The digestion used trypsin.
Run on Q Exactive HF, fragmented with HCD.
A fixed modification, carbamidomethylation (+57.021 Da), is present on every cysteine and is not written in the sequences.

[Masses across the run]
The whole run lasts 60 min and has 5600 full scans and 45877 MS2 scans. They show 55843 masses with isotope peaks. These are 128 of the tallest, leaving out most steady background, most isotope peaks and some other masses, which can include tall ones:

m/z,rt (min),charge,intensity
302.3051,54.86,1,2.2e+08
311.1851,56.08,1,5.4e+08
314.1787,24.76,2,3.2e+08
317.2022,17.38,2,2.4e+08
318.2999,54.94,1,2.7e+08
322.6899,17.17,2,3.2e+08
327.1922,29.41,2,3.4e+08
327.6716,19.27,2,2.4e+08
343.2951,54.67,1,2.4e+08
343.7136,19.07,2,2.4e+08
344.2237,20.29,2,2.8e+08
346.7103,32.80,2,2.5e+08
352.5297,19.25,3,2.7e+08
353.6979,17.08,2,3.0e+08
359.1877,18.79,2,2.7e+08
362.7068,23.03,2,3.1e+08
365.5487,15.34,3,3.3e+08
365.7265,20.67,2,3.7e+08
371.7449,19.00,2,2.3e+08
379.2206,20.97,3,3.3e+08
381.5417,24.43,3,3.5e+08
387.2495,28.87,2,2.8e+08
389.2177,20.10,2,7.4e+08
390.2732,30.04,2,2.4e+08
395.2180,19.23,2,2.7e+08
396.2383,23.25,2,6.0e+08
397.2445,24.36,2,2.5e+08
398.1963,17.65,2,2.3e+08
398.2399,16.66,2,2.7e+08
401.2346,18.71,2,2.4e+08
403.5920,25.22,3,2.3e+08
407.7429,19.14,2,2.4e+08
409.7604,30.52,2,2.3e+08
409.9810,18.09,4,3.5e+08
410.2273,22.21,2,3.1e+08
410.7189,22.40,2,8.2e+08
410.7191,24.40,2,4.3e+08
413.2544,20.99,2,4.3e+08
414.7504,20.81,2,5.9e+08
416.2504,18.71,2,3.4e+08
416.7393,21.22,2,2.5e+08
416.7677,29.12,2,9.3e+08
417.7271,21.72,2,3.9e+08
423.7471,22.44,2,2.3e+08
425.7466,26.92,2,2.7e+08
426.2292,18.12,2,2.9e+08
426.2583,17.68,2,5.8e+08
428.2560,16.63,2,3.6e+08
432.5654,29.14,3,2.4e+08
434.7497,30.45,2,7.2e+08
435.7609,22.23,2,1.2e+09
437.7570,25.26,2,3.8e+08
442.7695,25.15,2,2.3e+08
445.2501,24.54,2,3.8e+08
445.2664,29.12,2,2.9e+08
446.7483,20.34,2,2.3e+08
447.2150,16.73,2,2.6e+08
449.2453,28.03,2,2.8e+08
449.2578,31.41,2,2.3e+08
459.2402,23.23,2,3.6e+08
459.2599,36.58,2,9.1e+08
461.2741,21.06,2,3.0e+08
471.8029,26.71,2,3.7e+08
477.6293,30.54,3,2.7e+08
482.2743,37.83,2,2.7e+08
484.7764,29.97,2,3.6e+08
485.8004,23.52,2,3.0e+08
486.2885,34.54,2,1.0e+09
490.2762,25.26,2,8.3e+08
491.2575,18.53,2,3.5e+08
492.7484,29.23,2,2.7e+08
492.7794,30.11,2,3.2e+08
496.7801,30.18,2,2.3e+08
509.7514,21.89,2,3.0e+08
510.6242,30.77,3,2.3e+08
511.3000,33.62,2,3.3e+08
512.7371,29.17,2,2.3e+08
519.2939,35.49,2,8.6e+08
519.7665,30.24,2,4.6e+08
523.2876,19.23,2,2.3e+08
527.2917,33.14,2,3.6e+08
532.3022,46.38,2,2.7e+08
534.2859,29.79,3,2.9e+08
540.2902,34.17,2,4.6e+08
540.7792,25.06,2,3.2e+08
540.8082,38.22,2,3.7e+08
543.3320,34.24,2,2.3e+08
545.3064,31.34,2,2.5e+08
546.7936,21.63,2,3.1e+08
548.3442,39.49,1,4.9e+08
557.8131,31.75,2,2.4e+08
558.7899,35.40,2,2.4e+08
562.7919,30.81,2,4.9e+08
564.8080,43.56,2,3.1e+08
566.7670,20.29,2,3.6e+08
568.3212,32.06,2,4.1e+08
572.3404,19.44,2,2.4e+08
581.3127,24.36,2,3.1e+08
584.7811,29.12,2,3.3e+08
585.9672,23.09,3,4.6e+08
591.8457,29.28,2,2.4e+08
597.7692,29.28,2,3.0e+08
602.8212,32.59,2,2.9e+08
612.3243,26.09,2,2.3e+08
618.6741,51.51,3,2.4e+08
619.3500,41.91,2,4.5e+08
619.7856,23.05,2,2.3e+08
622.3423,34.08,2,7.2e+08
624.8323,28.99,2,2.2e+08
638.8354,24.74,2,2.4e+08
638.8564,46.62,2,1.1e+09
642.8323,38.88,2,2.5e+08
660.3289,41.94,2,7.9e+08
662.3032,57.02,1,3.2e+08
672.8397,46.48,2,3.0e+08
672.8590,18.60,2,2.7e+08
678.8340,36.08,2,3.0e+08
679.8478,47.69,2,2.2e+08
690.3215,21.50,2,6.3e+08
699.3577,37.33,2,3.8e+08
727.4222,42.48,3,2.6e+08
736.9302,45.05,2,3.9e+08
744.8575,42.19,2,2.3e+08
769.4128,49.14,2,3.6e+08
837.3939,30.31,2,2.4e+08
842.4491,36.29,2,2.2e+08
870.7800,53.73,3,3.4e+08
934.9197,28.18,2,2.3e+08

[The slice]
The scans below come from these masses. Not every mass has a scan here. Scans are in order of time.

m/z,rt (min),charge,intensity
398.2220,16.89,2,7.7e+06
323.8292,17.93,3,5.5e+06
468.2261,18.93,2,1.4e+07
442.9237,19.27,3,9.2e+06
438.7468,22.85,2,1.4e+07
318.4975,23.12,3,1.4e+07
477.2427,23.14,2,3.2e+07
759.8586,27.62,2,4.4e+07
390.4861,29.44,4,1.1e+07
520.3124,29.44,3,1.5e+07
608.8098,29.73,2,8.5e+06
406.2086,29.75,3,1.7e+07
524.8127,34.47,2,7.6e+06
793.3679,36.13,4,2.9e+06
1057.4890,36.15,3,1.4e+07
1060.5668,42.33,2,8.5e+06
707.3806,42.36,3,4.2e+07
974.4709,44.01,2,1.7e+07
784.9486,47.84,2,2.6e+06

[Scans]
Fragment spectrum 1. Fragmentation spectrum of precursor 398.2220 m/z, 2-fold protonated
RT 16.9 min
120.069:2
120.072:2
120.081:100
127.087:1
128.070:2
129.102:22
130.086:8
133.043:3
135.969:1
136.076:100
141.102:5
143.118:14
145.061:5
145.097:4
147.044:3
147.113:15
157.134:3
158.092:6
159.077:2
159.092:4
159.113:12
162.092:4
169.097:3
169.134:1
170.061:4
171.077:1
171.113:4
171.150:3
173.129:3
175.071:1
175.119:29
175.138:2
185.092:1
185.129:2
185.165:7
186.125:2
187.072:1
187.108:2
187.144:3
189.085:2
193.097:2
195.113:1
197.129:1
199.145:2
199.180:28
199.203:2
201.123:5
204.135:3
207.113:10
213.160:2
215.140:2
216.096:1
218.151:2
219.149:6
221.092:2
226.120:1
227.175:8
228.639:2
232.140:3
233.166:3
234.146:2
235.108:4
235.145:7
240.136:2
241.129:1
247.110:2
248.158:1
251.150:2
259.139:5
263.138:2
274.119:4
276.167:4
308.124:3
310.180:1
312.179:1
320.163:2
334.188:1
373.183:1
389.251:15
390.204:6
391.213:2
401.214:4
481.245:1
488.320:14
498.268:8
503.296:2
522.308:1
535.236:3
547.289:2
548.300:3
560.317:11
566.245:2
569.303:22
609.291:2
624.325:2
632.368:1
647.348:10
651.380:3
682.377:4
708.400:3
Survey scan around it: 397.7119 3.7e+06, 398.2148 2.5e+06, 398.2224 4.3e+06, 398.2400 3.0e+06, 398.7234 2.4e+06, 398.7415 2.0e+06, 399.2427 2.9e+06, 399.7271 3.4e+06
Plausible peptides:
1. SGYVITR	99%
Assignments:
136.08 imm. Y
175.12 y1
389.25 y3
488.32 y4
158.09 y1-NH3
145.06 b2
259.14 y2-NH3
276.17 y2
651.38 y5
708.40 y6
308.12 b3
320.16 GYV internal

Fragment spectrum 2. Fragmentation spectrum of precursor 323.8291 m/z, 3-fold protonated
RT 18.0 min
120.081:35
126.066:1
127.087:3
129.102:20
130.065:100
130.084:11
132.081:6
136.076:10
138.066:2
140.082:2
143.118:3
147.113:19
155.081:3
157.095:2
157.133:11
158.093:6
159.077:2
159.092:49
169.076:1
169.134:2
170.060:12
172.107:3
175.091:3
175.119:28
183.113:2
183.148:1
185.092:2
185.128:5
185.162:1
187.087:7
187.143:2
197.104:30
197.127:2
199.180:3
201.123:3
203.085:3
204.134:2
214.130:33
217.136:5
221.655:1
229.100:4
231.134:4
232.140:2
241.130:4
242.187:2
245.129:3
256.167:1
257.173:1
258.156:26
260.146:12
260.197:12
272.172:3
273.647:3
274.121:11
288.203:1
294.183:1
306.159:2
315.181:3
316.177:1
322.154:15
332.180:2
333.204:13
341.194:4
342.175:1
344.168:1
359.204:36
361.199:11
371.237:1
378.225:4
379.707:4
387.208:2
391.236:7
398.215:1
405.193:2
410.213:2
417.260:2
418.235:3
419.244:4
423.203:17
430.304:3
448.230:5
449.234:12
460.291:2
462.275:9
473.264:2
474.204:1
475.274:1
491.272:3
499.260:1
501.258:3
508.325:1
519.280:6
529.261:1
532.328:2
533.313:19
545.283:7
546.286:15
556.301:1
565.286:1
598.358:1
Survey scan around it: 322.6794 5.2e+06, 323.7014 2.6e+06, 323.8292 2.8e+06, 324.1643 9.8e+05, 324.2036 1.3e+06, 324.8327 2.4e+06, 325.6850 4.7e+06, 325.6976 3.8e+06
Plausible peptides:
1. GRFWTM[+15.9949]R	95%
Assignments:
159.09 imm. W
359.20 y3-CH4SO
120.08 imm. F
214.13 b2
197.10 b2-NH3
175.12 y1
258.16 y2-CH4SO
423.20 y3
322.15 y2
333.20 a3
361.20 b3
545.28 y4-CH4SO
158.09 y1-NH3
405.19 y3-H2O
344.17 b3-NH3

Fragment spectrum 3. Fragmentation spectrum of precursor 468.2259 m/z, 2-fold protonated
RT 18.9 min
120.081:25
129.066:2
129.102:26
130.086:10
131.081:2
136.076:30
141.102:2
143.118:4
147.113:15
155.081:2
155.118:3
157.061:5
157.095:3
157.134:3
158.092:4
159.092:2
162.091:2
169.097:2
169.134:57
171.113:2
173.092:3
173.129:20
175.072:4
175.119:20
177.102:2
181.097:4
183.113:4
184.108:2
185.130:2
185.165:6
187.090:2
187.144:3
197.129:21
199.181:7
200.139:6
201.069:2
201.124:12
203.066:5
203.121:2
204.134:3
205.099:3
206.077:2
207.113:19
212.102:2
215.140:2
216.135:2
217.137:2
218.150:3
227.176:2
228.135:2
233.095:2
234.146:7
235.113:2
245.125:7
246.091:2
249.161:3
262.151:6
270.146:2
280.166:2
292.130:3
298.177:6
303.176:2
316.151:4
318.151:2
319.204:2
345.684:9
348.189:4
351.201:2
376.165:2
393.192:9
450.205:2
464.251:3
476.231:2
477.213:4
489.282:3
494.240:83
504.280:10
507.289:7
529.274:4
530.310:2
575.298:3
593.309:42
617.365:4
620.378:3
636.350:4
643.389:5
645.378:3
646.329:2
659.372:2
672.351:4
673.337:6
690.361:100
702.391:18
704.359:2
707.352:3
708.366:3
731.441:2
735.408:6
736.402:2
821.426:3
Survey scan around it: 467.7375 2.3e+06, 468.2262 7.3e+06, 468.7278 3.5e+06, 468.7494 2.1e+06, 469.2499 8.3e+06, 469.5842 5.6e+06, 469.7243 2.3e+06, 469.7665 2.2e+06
Plausible peptides:
1. GGMPVTMSR	98%
Assignments:
690.36 y6
494.24 y4
593.31 y5
175.12 y1
345.68 y6++
393.19 y3
245.13 y2-NH3
298.18 PVT internal
673.34 y6-NH3
262.15 y2
672.35 y6-H2O
158.09 y1-NH3
477.21 y4-NH3
575.30 y5-H2O
476.23 y4-H2O
246.09 b3
376.17 y3-NH3
280.17 PVT-H2O internal

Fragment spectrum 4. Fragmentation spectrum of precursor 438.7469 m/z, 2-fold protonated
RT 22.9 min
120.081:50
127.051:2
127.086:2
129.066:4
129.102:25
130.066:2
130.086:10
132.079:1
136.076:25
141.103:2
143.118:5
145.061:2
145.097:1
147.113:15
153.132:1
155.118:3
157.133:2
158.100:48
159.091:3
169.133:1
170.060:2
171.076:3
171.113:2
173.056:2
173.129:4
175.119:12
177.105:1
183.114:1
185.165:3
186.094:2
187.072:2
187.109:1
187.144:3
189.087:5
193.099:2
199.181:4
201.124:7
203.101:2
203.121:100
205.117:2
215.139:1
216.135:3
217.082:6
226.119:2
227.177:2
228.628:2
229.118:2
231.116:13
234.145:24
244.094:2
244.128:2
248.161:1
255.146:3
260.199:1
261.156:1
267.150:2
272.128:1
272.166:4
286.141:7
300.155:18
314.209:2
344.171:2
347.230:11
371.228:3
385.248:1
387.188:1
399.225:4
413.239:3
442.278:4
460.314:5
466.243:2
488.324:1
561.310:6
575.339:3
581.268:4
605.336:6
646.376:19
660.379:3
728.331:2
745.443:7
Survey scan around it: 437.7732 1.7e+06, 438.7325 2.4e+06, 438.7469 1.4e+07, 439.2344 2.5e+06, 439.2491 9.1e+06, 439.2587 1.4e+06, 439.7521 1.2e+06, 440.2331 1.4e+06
Plausible peptides:
1. MVADIISK	99%
Assignments:
203.12 a2
129.10 y1-H2O
234.15 y2
646.38 y6
300.16 ADI internal
147.11 y1
231.12 b2
347.23 y3
130.09 y1-NH3
286.14 VAD internal
745.44 y7
460.31 y4
399.23 VADI internal
216.14 y2-H2O
575.34 y5
413.24 ADII internal
314.21 IIS internal

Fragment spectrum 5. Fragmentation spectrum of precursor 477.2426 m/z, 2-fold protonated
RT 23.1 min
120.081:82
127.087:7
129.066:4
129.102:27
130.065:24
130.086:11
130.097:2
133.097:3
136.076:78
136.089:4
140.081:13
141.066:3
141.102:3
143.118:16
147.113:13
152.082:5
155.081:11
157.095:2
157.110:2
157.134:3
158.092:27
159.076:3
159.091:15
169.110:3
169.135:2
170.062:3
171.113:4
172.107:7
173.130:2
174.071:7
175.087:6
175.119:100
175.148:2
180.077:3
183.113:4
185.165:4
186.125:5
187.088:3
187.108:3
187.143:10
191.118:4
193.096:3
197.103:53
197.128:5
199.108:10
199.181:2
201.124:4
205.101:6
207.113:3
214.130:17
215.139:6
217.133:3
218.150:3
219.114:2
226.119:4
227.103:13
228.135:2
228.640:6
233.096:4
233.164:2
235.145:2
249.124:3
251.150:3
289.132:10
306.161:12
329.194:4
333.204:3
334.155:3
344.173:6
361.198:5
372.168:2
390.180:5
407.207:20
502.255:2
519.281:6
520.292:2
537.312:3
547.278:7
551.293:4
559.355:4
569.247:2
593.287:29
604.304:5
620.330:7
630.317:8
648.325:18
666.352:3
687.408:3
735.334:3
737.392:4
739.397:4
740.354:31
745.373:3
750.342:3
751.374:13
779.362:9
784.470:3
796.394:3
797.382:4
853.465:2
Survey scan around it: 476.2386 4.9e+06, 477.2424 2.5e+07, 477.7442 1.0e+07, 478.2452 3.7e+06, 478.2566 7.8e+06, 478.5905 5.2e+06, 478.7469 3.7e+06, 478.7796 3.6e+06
Compared with scan 2, the neutral mass is about 15.99 Da lighter. Shared peaks include scan 2's b2, b3 and y1. Moved by the same mass: that scan's y2 to 306.16, y3 to 407.21.
Plausible peptides:
1. GRFWTMR	98%
Assignments:
175.12 y1
120.08 imm. F
197.10 b2-NH3
740.35 y5
593.29 y4
158.09 y1-NH3
407.21 y3
648.33 b5
214.13 b2
159.09 imm. W
751.37 a6
306.16 y2
289.13 y2-NH3
779.36 b6
630.32 b5-H2O
620.33 a5
547.28 b4
344.17 b3-NH3
519.28 a4
205.10 TM-CO internal
361.20 b3
233.10 TM internal
334.16 FW internal
333.20 a3
157.11 y1-H2O

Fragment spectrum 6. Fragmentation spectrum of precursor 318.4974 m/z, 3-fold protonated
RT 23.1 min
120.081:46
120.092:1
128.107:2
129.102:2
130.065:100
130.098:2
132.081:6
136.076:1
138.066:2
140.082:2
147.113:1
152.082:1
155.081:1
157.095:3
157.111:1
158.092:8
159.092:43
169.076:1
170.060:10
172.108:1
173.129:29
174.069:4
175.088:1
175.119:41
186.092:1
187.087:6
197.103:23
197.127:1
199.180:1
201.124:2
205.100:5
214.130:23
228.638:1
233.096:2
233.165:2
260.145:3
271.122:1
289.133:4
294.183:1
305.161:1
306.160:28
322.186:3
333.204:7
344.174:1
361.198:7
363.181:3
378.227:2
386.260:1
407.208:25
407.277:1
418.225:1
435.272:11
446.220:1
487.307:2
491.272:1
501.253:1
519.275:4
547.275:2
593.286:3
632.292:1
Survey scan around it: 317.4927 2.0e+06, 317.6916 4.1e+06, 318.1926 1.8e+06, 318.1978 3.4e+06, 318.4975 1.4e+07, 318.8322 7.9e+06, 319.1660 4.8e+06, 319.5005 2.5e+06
The same neutral mass as scan 5, at another charge and at about the same time. Shared peaks include scan 5's b2, b3, b4, y1, y2, y3 and y4.
Plausible peptides:
1. GRFWTMR	95%
Assignments:
120.08 imm. F
159.09 imm. W
175.12 y1
306.16 y2
407.21 y3
214.13 b2
197.10 b2-NH3
158.09 y1-NH3
333.20 a3
361.20 b3
205.10 TM-CO internal
289.13 y2-NH3
593.29 y4
547.28 b4
233.10 TM internal
344.17 b3-NH3

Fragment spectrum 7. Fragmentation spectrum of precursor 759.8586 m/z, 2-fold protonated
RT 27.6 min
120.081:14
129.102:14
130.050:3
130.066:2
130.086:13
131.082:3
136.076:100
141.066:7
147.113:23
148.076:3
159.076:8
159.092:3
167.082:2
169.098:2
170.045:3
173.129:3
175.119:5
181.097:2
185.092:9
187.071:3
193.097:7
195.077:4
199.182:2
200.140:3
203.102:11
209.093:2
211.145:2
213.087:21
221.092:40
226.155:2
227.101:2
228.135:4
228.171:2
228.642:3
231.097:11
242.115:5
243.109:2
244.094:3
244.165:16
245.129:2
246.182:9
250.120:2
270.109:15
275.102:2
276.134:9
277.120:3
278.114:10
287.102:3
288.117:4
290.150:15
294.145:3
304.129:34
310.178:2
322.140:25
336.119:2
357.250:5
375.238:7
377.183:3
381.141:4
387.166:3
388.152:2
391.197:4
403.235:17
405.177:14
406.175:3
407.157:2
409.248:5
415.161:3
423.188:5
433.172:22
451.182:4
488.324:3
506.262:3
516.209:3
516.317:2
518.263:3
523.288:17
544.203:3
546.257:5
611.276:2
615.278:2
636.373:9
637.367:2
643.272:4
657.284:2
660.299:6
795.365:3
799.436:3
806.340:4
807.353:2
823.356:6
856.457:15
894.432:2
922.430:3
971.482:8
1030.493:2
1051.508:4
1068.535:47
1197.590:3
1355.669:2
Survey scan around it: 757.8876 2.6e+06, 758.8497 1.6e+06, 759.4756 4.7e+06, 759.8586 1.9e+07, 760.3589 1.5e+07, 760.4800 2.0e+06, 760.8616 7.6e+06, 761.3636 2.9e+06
Plausible peptides:
1. YGTEPDGYINYVK	99%
Assignments:
136.08 imm. Y
1068.54 y9
221.09 b2
304.13 b3-H2O
322.14 b3
147.11 y1
433.17 b4-H2O
213.09 PD internal
523.29 y4
856.46 y7
270.11 PDG internal
129.10 y1-H2O
130.09 y1-NH3
231.10 TE internal
203.10 TE-CO internal
278.11 NY internal
246.18 y2
636.37 y5
185.09 PD-CO internal
971.48 y8
159.08 GT internal
193.10 a2
141.07 GT-H2O internal
660.30 PDGYIN internal
546.26 PDGYI internal
423.19 a4
409.25 y3
391.20 YIN internal
228.14 IN internal
288.12 GTE internal
451.18 b4
1051.51 y9-NH3
294.15 a3
377.18 NYV internal
1197.59 y10
799.44 y6
506.26 y4-NH3
200.14 IN-CO internal
131.08 GT-CO internal
209.09 EP-H2O internal
228.17 y2-H2O
250.12 NY-CO internal
227.10 EP internal
336.12 DGY internal

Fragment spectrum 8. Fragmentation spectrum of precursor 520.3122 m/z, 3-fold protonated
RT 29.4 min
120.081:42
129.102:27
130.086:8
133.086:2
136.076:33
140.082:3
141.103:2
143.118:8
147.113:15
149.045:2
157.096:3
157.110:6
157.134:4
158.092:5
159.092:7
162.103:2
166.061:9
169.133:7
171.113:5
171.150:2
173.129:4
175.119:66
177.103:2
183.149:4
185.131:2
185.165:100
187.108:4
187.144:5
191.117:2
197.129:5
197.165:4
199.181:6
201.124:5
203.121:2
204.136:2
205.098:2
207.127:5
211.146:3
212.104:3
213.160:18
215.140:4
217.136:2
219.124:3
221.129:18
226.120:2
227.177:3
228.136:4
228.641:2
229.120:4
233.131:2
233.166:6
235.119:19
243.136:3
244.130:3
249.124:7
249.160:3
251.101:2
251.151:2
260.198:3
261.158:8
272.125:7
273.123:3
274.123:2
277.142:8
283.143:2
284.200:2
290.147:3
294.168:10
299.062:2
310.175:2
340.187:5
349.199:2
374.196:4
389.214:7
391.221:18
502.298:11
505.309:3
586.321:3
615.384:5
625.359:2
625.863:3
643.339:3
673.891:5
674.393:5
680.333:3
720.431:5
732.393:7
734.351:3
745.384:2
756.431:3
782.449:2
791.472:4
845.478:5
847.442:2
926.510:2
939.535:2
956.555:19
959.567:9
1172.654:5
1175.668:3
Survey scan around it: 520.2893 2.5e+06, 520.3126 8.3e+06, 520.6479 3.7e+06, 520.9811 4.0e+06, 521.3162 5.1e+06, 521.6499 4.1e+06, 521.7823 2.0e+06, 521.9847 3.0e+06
Plausible peptides:
1. VLPHRPPFLLVDR	99%
Assignments:
185.17 a2
175.12 y1
120.08 imm. F
956.56 y8
213.16 b2
391.22 PHR internal
502.30 y4
389.21 y3
732.39 PHRPPF internal
157.11 y1-H2O
674.39 y11++ 13C
615.38 y5
158.09 y1-NH3
673.89 y11++
290.15 y2
243.14 y4-NH3++
625.86 y10++ 13C
625.36 y10++
939.54 y8-NH3

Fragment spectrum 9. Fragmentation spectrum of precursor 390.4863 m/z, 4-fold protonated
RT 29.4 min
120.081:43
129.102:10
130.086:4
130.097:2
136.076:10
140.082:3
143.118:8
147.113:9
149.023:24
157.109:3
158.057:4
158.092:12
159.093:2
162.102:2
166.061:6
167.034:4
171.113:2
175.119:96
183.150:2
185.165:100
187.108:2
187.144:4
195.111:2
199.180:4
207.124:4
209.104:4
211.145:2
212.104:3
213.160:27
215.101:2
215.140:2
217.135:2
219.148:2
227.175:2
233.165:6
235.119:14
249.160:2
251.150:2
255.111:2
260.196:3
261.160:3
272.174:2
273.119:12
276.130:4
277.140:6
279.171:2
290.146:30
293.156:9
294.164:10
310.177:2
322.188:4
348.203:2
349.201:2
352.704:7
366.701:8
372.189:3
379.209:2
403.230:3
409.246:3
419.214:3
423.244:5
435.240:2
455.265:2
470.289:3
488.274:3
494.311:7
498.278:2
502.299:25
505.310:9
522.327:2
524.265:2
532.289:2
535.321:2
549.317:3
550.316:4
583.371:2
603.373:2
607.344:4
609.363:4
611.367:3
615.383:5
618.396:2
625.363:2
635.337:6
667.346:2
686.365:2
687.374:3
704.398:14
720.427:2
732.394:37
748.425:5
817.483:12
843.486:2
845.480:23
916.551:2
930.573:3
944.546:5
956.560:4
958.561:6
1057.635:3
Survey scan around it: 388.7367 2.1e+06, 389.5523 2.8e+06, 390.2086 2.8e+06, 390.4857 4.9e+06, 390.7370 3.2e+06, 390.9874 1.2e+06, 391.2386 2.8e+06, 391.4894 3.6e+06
The same neutral mass as scan 8, at another charge and at about the same time. Shared peaks include that scan's b2, y1, y2, y4, y5, y8 and y10++.
Plausible peptides:
1. VLPHRPPFLLVDR	99%
Assignments:
185.17 a2
175.12 y1
120.08 imm. F
732.39 PHRPPF internal
290.15 y2
213.16 b2
502.30 y4
235.12 PH internal
158.09 y1-NH3
273.12 y2-NH3
233.17 FL-CO internal
944.55 b8
615.38 y5
199.18 LL-CO internal
956.56 y8
207.12 PH-CO internal
157.11 y1-H2O
372.19 y3-NH3
488.27 PHRP internal
261.16 FL internal
1057.64 b9
211.15 LP internal
183.15 LP-CO internal
916.55 a8
603.37 b5
227.18 LL internal
215.10 VD internal
195.11 y3++
455.27 PPFL internal
348.20 LPH internal
187.11 VD-CO internal
625.36 y10++

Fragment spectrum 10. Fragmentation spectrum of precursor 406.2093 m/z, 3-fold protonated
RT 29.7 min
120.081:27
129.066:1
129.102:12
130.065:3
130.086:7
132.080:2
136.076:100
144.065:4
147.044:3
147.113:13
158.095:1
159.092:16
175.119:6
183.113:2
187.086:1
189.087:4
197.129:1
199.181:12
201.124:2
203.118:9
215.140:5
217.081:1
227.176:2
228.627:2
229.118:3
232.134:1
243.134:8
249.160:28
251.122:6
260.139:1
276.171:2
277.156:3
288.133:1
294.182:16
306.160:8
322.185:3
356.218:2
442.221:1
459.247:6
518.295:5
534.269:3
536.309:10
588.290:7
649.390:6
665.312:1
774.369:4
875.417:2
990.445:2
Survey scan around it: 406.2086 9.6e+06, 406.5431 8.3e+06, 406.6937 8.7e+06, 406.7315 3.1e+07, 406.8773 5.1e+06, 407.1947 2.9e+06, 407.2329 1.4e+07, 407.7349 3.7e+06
Plausible peptides:
1. LLDTWEHFR	99%
Assignments:
120.08 imm. F
159.09 imm. W
199.18 a2
588.29 y4
459.25 y3
175.12 y1
774.37 y5
322.19 y2
990.45 y7
227.18 b2
875.42 y6
158.10 y1-NH3
442.22 y3-NH3

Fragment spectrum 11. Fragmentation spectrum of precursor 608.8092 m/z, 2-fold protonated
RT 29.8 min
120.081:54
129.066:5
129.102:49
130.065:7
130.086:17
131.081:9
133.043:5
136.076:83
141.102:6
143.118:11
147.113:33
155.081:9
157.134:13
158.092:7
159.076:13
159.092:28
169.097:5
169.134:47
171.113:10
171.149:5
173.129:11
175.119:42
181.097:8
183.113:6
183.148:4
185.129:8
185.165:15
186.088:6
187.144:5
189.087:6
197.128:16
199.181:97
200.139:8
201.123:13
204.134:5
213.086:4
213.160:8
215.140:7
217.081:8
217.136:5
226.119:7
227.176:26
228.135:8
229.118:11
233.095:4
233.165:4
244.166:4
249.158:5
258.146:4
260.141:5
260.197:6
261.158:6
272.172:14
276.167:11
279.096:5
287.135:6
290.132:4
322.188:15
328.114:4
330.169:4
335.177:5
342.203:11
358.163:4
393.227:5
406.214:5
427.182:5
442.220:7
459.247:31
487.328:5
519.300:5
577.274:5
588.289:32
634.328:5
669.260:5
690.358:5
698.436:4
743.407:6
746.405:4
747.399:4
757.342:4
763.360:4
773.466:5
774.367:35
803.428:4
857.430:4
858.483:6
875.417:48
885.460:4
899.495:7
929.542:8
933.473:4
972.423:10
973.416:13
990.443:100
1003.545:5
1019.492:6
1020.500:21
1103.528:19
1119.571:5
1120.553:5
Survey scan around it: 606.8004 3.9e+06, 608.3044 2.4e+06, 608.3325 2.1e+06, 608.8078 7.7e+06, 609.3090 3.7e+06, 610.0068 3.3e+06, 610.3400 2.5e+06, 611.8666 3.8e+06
Same neutral mass as scan 10, at another charge and at about the same time. The peaks in common include that scan's b2, y1, y2, y3, y4, y5, y6 and y7.
Plausible peptides:
1. LLDTWEHFR	99%
Assignments:
990.44 y7
199.18 a2
120.08 imm. F
875.42 y6
175.12 y1
774.37 y5
588.29 y4
459.25 y3
159.09 imm. W
227.18 b2
1103.53 y8
322.19 y2
973.42 y7-NH3
201.12 LD-CO internal
229.12 LD internal
342.20 b3
217.08 DT internal
158.09 y1-NH3
442.22 y3-NH3
189.09 DT-CO internal
330.17 LDT internal
757.34 y5-NH3

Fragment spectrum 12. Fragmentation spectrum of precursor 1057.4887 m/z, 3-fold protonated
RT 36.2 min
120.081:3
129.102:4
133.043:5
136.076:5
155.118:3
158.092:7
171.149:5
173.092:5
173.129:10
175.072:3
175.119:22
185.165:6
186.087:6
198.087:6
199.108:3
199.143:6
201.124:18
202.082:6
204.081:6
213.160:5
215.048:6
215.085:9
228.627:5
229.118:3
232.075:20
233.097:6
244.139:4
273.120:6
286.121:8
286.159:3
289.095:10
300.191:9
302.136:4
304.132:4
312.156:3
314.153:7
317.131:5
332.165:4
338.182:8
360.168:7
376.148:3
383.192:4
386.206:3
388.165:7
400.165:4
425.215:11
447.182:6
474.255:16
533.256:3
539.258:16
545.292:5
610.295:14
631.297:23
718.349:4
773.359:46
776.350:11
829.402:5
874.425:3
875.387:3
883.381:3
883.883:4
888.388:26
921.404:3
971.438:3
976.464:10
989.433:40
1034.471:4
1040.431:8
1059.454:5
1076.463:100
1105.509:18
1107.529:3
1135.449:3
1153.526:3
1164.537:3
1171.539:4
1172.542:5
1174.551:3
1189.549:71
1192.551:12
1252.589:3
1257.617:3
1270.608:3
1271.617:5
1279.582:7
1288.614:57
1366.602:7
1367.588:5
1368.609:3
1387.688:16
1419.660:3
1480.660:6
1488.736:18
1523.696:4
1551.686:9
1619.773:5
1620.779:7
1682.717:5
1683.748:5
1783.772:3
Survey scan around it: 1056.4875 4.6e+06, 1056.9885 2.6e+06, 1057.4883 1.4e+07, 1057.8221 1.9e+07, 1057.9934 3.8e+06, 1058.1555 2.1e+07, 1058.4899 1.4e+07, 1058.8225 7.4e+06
Plausible peptides:
1. ACGVSRPTFESSSNAMTVVLSTDYANSYR	99%
Assignments:
1076.46 y9
1189.55 y10
1288.61 y11
773.36 y6
989.43 y8
888.39 y7
631.30 b6
175.12 y1
232.08 b2
201.12 TV internal
1488.74 y13
1105.51 b10
1387.69 y12
539.26 y4
610.30 y5
1192.55 b11
776.35 b15++
425.22 y3
976.46 b9
289.10 b3
173.13 TV-CO internal
1551.69 b15
300.19 TVV internal
215.09 MT-H2O internal
338.18 y2
286.12 AMT-H2O internal
360.17 a4
314.15 MTV-H2O internal
388.17 b4
1366.60 b13
1279.58 b12
158.09 y1-NH3
1620.78 y14 13C
1480.66 b14
185.17 VL-CO internal
204.08 a2
186.09 NA internal
233.10 MT internal
273.12 SNA internal
199.14 VV internal
202.08 SN internal
1682.72 b16
136.08 imm. Y
213.16 VL internal
317.13 CGV internal
171.15 VV-CO internal
829.40 b8
133.04 imm. C(cam)
1619.77 y14
883.88 b17-NH3++
1171.54 y21++
244.14 SR internal
332.17 MTV internal
304.13 AMT internal
1523.70 a15
120.08 imm. F
376.15 SSSN internal
1783.77 b17
883.38 b17-H2O++
175.07 SS internal
199.11 PT internal

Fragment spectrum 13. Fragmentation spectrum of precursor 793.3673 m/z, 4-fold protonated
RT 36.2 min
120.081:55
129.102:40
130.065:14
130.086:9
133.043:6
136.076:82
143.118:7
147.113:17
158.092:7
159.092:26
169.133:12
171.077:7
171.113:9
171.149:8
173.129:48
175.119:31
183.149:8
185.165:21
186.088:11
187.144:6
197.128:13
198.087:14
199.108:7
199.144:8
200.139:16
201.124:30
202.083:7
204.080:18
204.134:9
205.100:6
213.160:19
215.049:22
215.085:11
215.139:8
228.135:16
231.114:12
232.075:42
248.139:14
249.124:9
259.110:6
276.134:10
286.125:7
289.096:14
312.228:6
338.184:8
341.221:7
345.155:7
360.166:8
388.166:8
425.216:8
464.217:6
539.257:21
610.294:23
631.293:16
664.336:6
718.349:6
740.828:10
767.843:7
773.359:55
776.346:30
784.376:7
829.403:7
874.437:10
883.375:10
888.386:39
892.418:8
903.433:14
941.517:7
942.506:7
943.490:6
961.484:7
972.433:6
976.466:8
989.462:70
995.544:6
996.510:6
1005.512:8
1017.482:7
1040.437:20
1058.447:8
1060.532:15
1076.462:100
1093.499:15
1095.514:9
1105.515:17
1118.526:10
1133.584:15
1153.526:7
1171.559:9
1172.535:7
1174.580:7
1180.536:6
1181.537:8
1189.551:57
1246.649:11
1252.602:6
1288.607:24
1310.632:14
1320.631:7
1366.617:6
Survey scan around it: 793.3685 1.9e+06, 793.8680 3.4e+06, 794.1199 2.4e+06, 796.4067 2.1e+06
The same neutral mass as scan 12, at another charge and at about the same time. Recurring here: scan 12's y3, y4, y5, y6, y7, y9, y10 and y11.
Plausible peptides:
1. ACGVSRPTFESSSNAMTVVLSTDYANSYR	99%
Assignments:
1076.46 y9
136.08 imm. Y
1189.55 y10
120.08 imm. F
773.36 y6
173.13 TV-CO internal
232.08 b2
888.39 y7
175.12 y1
776.35 b15++
201.12 TV internal
1288.61 y11
610.29 y5
539.26 y4
185.17 VL-CO internal
213.16 VL internal
204.08 a2
1105.52 b10
631.29 b6
289.10 b3
231.11 TF-H2O internal
186.09 NA internal
740.83 b14++
883.38 b17-H2O++
171.11 PT-CO internal
249.12 TF internal
199.14 VV internal
171.15 VV-CO internal
1058.45 y9-H2O
388.17 b4
976.47 b9
338.18 y2
425.22 y3
158.09 y1-NH3
1172.54 y10-NH3
199.11 PT internal
829.40 b8
767.84 b15-NH3++
202.08 SN internal
1366.62 b13
312.23 VVL internal
133.04 imm. C(cam)

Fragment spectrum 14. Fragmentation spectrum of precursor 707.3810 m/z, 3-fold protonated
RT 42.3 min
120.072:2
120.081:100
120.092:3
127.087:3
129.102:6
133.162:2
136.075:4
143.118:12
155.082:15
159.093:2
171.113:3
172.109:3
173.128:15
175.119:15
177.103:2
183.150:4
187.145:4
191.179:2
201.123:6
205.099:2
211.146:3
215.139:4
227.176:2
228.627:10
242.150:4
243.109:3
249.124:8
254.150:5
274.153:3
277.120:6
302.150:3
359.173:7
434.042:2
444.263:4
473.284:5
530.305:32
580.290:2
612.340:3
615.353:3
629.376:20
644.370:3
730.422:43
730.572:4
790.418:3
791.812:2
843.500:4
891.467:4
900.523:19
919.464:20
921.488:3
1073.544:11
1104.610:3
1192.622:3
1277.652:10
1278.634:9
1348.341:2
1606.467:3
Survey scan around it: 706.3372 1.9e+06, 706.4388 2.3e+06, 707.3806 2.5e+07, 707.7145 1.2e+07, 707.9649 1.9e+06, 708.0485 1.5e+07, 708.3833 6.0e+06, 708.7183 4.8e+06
Plausible peptides:
1. FEFRPLEPGFGITVGNALR	99%
Assignments:
120.08 imm. F
730.42 y7
530.31 y5
919.46 b7
629.38 y6
900.52 y9
175.12 y1
173.13 TV-CO internal
155.08 PG internal
143.12 GI-CO internal
1073.54 b9
1277.65 b11
249.12 a2
359.17 PGFG internal
277.12 b2
201.12 TV internal
473.28 y4
843.50 y8
183.15 PL-CO internal
215.14 IT internal
187.15 IT-CO internal
612.34 y6-NH3
127.09 PG-CO internal
790.42 b6
243.11 GNA internal
1104.61 y11
211.15 PL internal
302.15 PGF internal
171.11 GI internal
580.29 b4
177.10 GF-CO internal
205.10 GF internal

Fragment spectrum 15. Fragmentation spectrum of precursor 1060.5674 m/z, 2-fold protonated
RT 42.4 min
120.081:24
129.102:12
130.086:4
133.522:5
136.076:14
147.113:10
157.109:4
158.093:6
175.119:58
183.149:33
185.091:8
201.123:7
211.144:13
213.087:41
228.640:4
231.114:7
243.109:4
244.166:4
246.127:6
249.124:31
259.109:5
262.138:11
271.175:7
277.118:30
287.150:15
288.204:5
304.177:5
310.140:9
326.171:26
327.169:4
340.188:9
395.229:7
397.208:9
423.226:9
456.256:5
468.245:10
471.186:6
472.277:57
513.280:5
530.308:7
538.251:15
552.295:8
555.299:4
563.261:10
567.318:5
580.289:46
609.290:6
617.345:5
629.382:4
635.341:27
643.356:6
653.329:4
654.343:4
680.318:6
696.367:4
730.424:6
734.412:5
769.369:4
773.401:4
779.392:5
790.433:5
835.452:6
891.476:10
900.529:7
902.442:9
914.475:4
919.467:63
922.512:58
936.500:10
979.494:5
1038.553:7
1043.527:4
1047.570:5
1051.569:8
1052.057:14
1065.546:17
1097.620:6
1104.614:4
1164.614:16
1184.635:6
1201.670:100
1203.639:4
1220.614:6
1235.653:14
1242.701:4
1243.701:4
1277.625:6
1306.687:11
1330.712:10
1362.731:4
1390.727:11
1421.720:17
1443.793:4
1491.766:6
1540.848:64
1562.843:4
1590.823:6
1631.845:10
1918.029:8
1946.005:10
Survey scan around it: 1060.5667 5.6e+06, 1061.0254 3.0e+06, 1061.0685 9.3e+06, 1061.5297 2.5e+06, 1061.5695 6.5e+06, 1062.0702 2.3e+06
The same neutral mass as scan 14, in a different charge state and at about the same time. Shared peaks include that scan's b7, b11, y1, y5, y6, y7, y9 and y11.
Plausible peptides:
1. FEFRPLEPGFGITVGNALR	99%
Assignments:
1201.67 y12
1540.85 y15
919.47 b7
175.12 y1
922.51 y17++
580.29 b4
183.15 PL-CO internal
249.12 a2
277.12 b2
120.08 imm. F
1052.06 prec-NH3++
211.14 PL internal
1390.73 b12
1946.01 b18
1330.71 y13
563.26 b4-NH3
891.48 a7
340.19 PLE internal
902.44 b7-NH3
397.21 LEPG internal
1051.57 prec-H2O++
552.30 a4
1918.03 a18
271.18 y2-NH3
900.53 y9
530.31 y5
201.12 TV internal
158.09 y1-NH3
1590.82 b14
1220.61 b10
1491.77 b13
1277.63 b11
730.42 y7
1184.64 y12-NH3
790.43 b6
304.18 FR internal
456.26 y4-NH3
259.11 b2-H2O
513.28 y5-NH3
288.20 y2
773.40 b6-NH3
157.11 y1-H2O
243.11 GNA internal
1104.61 y11
629.38 y6
1443.79 y14
1562.84 a14

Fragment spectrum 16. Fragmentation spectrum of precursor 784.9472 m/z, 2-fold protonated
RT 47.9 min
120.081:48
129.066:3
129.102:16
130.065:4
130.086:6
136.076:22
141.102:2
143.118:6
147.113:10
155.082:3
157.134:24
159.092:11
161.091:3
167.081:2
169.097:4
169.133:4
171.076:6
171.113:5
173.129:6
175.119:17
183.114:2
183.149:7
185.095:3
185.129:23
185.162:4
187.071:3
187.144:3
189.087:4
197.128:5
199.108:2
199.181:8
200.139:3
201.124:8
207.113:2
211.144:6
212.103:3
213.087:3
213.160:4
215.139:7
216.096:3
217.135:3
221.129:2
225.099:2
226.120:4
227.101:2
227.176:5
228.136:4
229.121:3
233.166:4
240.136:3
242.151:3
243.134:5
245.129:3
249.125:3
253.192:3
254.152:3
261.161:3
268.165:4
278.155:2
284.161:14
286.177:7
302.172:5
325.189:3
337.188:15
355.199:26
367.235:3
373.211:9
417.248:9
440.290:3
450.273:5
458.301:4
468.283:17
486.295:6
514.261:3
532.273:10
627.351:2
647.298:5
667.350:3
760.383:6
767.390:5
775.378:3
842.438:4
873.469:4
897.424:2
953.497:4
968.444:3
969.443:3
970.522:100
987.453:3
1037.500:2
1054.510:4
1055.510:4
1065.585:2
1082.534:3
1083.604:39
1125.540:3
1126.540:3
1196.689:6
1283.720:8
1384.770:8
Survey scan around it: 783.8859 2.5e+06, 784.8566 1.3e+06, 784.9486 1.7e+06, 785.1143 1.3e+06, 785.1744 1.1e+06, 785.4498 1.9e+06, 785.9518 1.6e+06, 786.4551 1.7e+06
Plausible peptides:
1. AITSILPILDDLER	99%
Assignments:
970.52 y8
1083.60 y9
355.20 b4-H2O
157.13 a2
185.13 b2
468.28 b5-H2O
175.12 y1
284.16 ITS-H2O internal
532.27 y4
417.25 y3
373.21 b4
201.12 SI internal
1384.77 y12
199.18 IL-CO internal
1283.72 y11
215.14 IT internal
183.15 LP-CO internal
286.18 b3
760.38 y6
1196.69 y10
173.13 SI-CO internal
211.14 LP internal
171.08 TS-H2O internal
486.30 b5
302.17 ITS internal
647.30 y5
227.18 IL internal
197.13 IT-H2O internal
243.13 LE internal
268.17 b3-H2O
873.47 y7
189.09 TS internal
953.50 y8-NH3
458.30 a5
187.14 IT-CO internal
514.26 y4-H2O
161.09 TS-CO internal
183.11 SI-H2O internal
1065.59 y9-H2O

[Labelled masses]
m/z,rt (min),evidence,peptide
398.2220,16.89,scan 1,SGYVITR
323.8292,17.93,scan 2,GRFWTM[+15.9949]R
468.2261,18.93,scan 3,GGMPVTMSR
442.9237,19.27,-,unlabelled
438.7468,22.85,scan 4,MVADIISK
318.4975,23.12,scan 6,GRFWTMR
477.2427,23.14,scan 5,GRFWTMR
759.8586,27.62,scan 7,YGTEPDGYINYVK
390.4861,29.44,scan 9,VLPHRPPFLLVDR
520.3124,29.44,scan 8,VLPHRPPFLLVDR
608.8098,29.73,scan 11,LLDTWEHFR
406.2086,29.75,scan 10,LLDTWEHFR
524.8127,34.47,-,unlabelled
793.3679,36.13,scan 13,ACGVSRPTFESSSNAMTVVLSTDYANSYR
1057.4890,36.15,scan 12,ACGVSRPTFESSSNAMTVVLSTDYANSYR
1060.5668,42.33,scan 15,FEFRPLEPGFGITVGNALR
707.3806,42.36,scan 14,FEFRPLEPGFGITVGNALR
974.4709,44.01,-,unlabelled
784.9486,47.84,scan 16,AITSILPILDDLER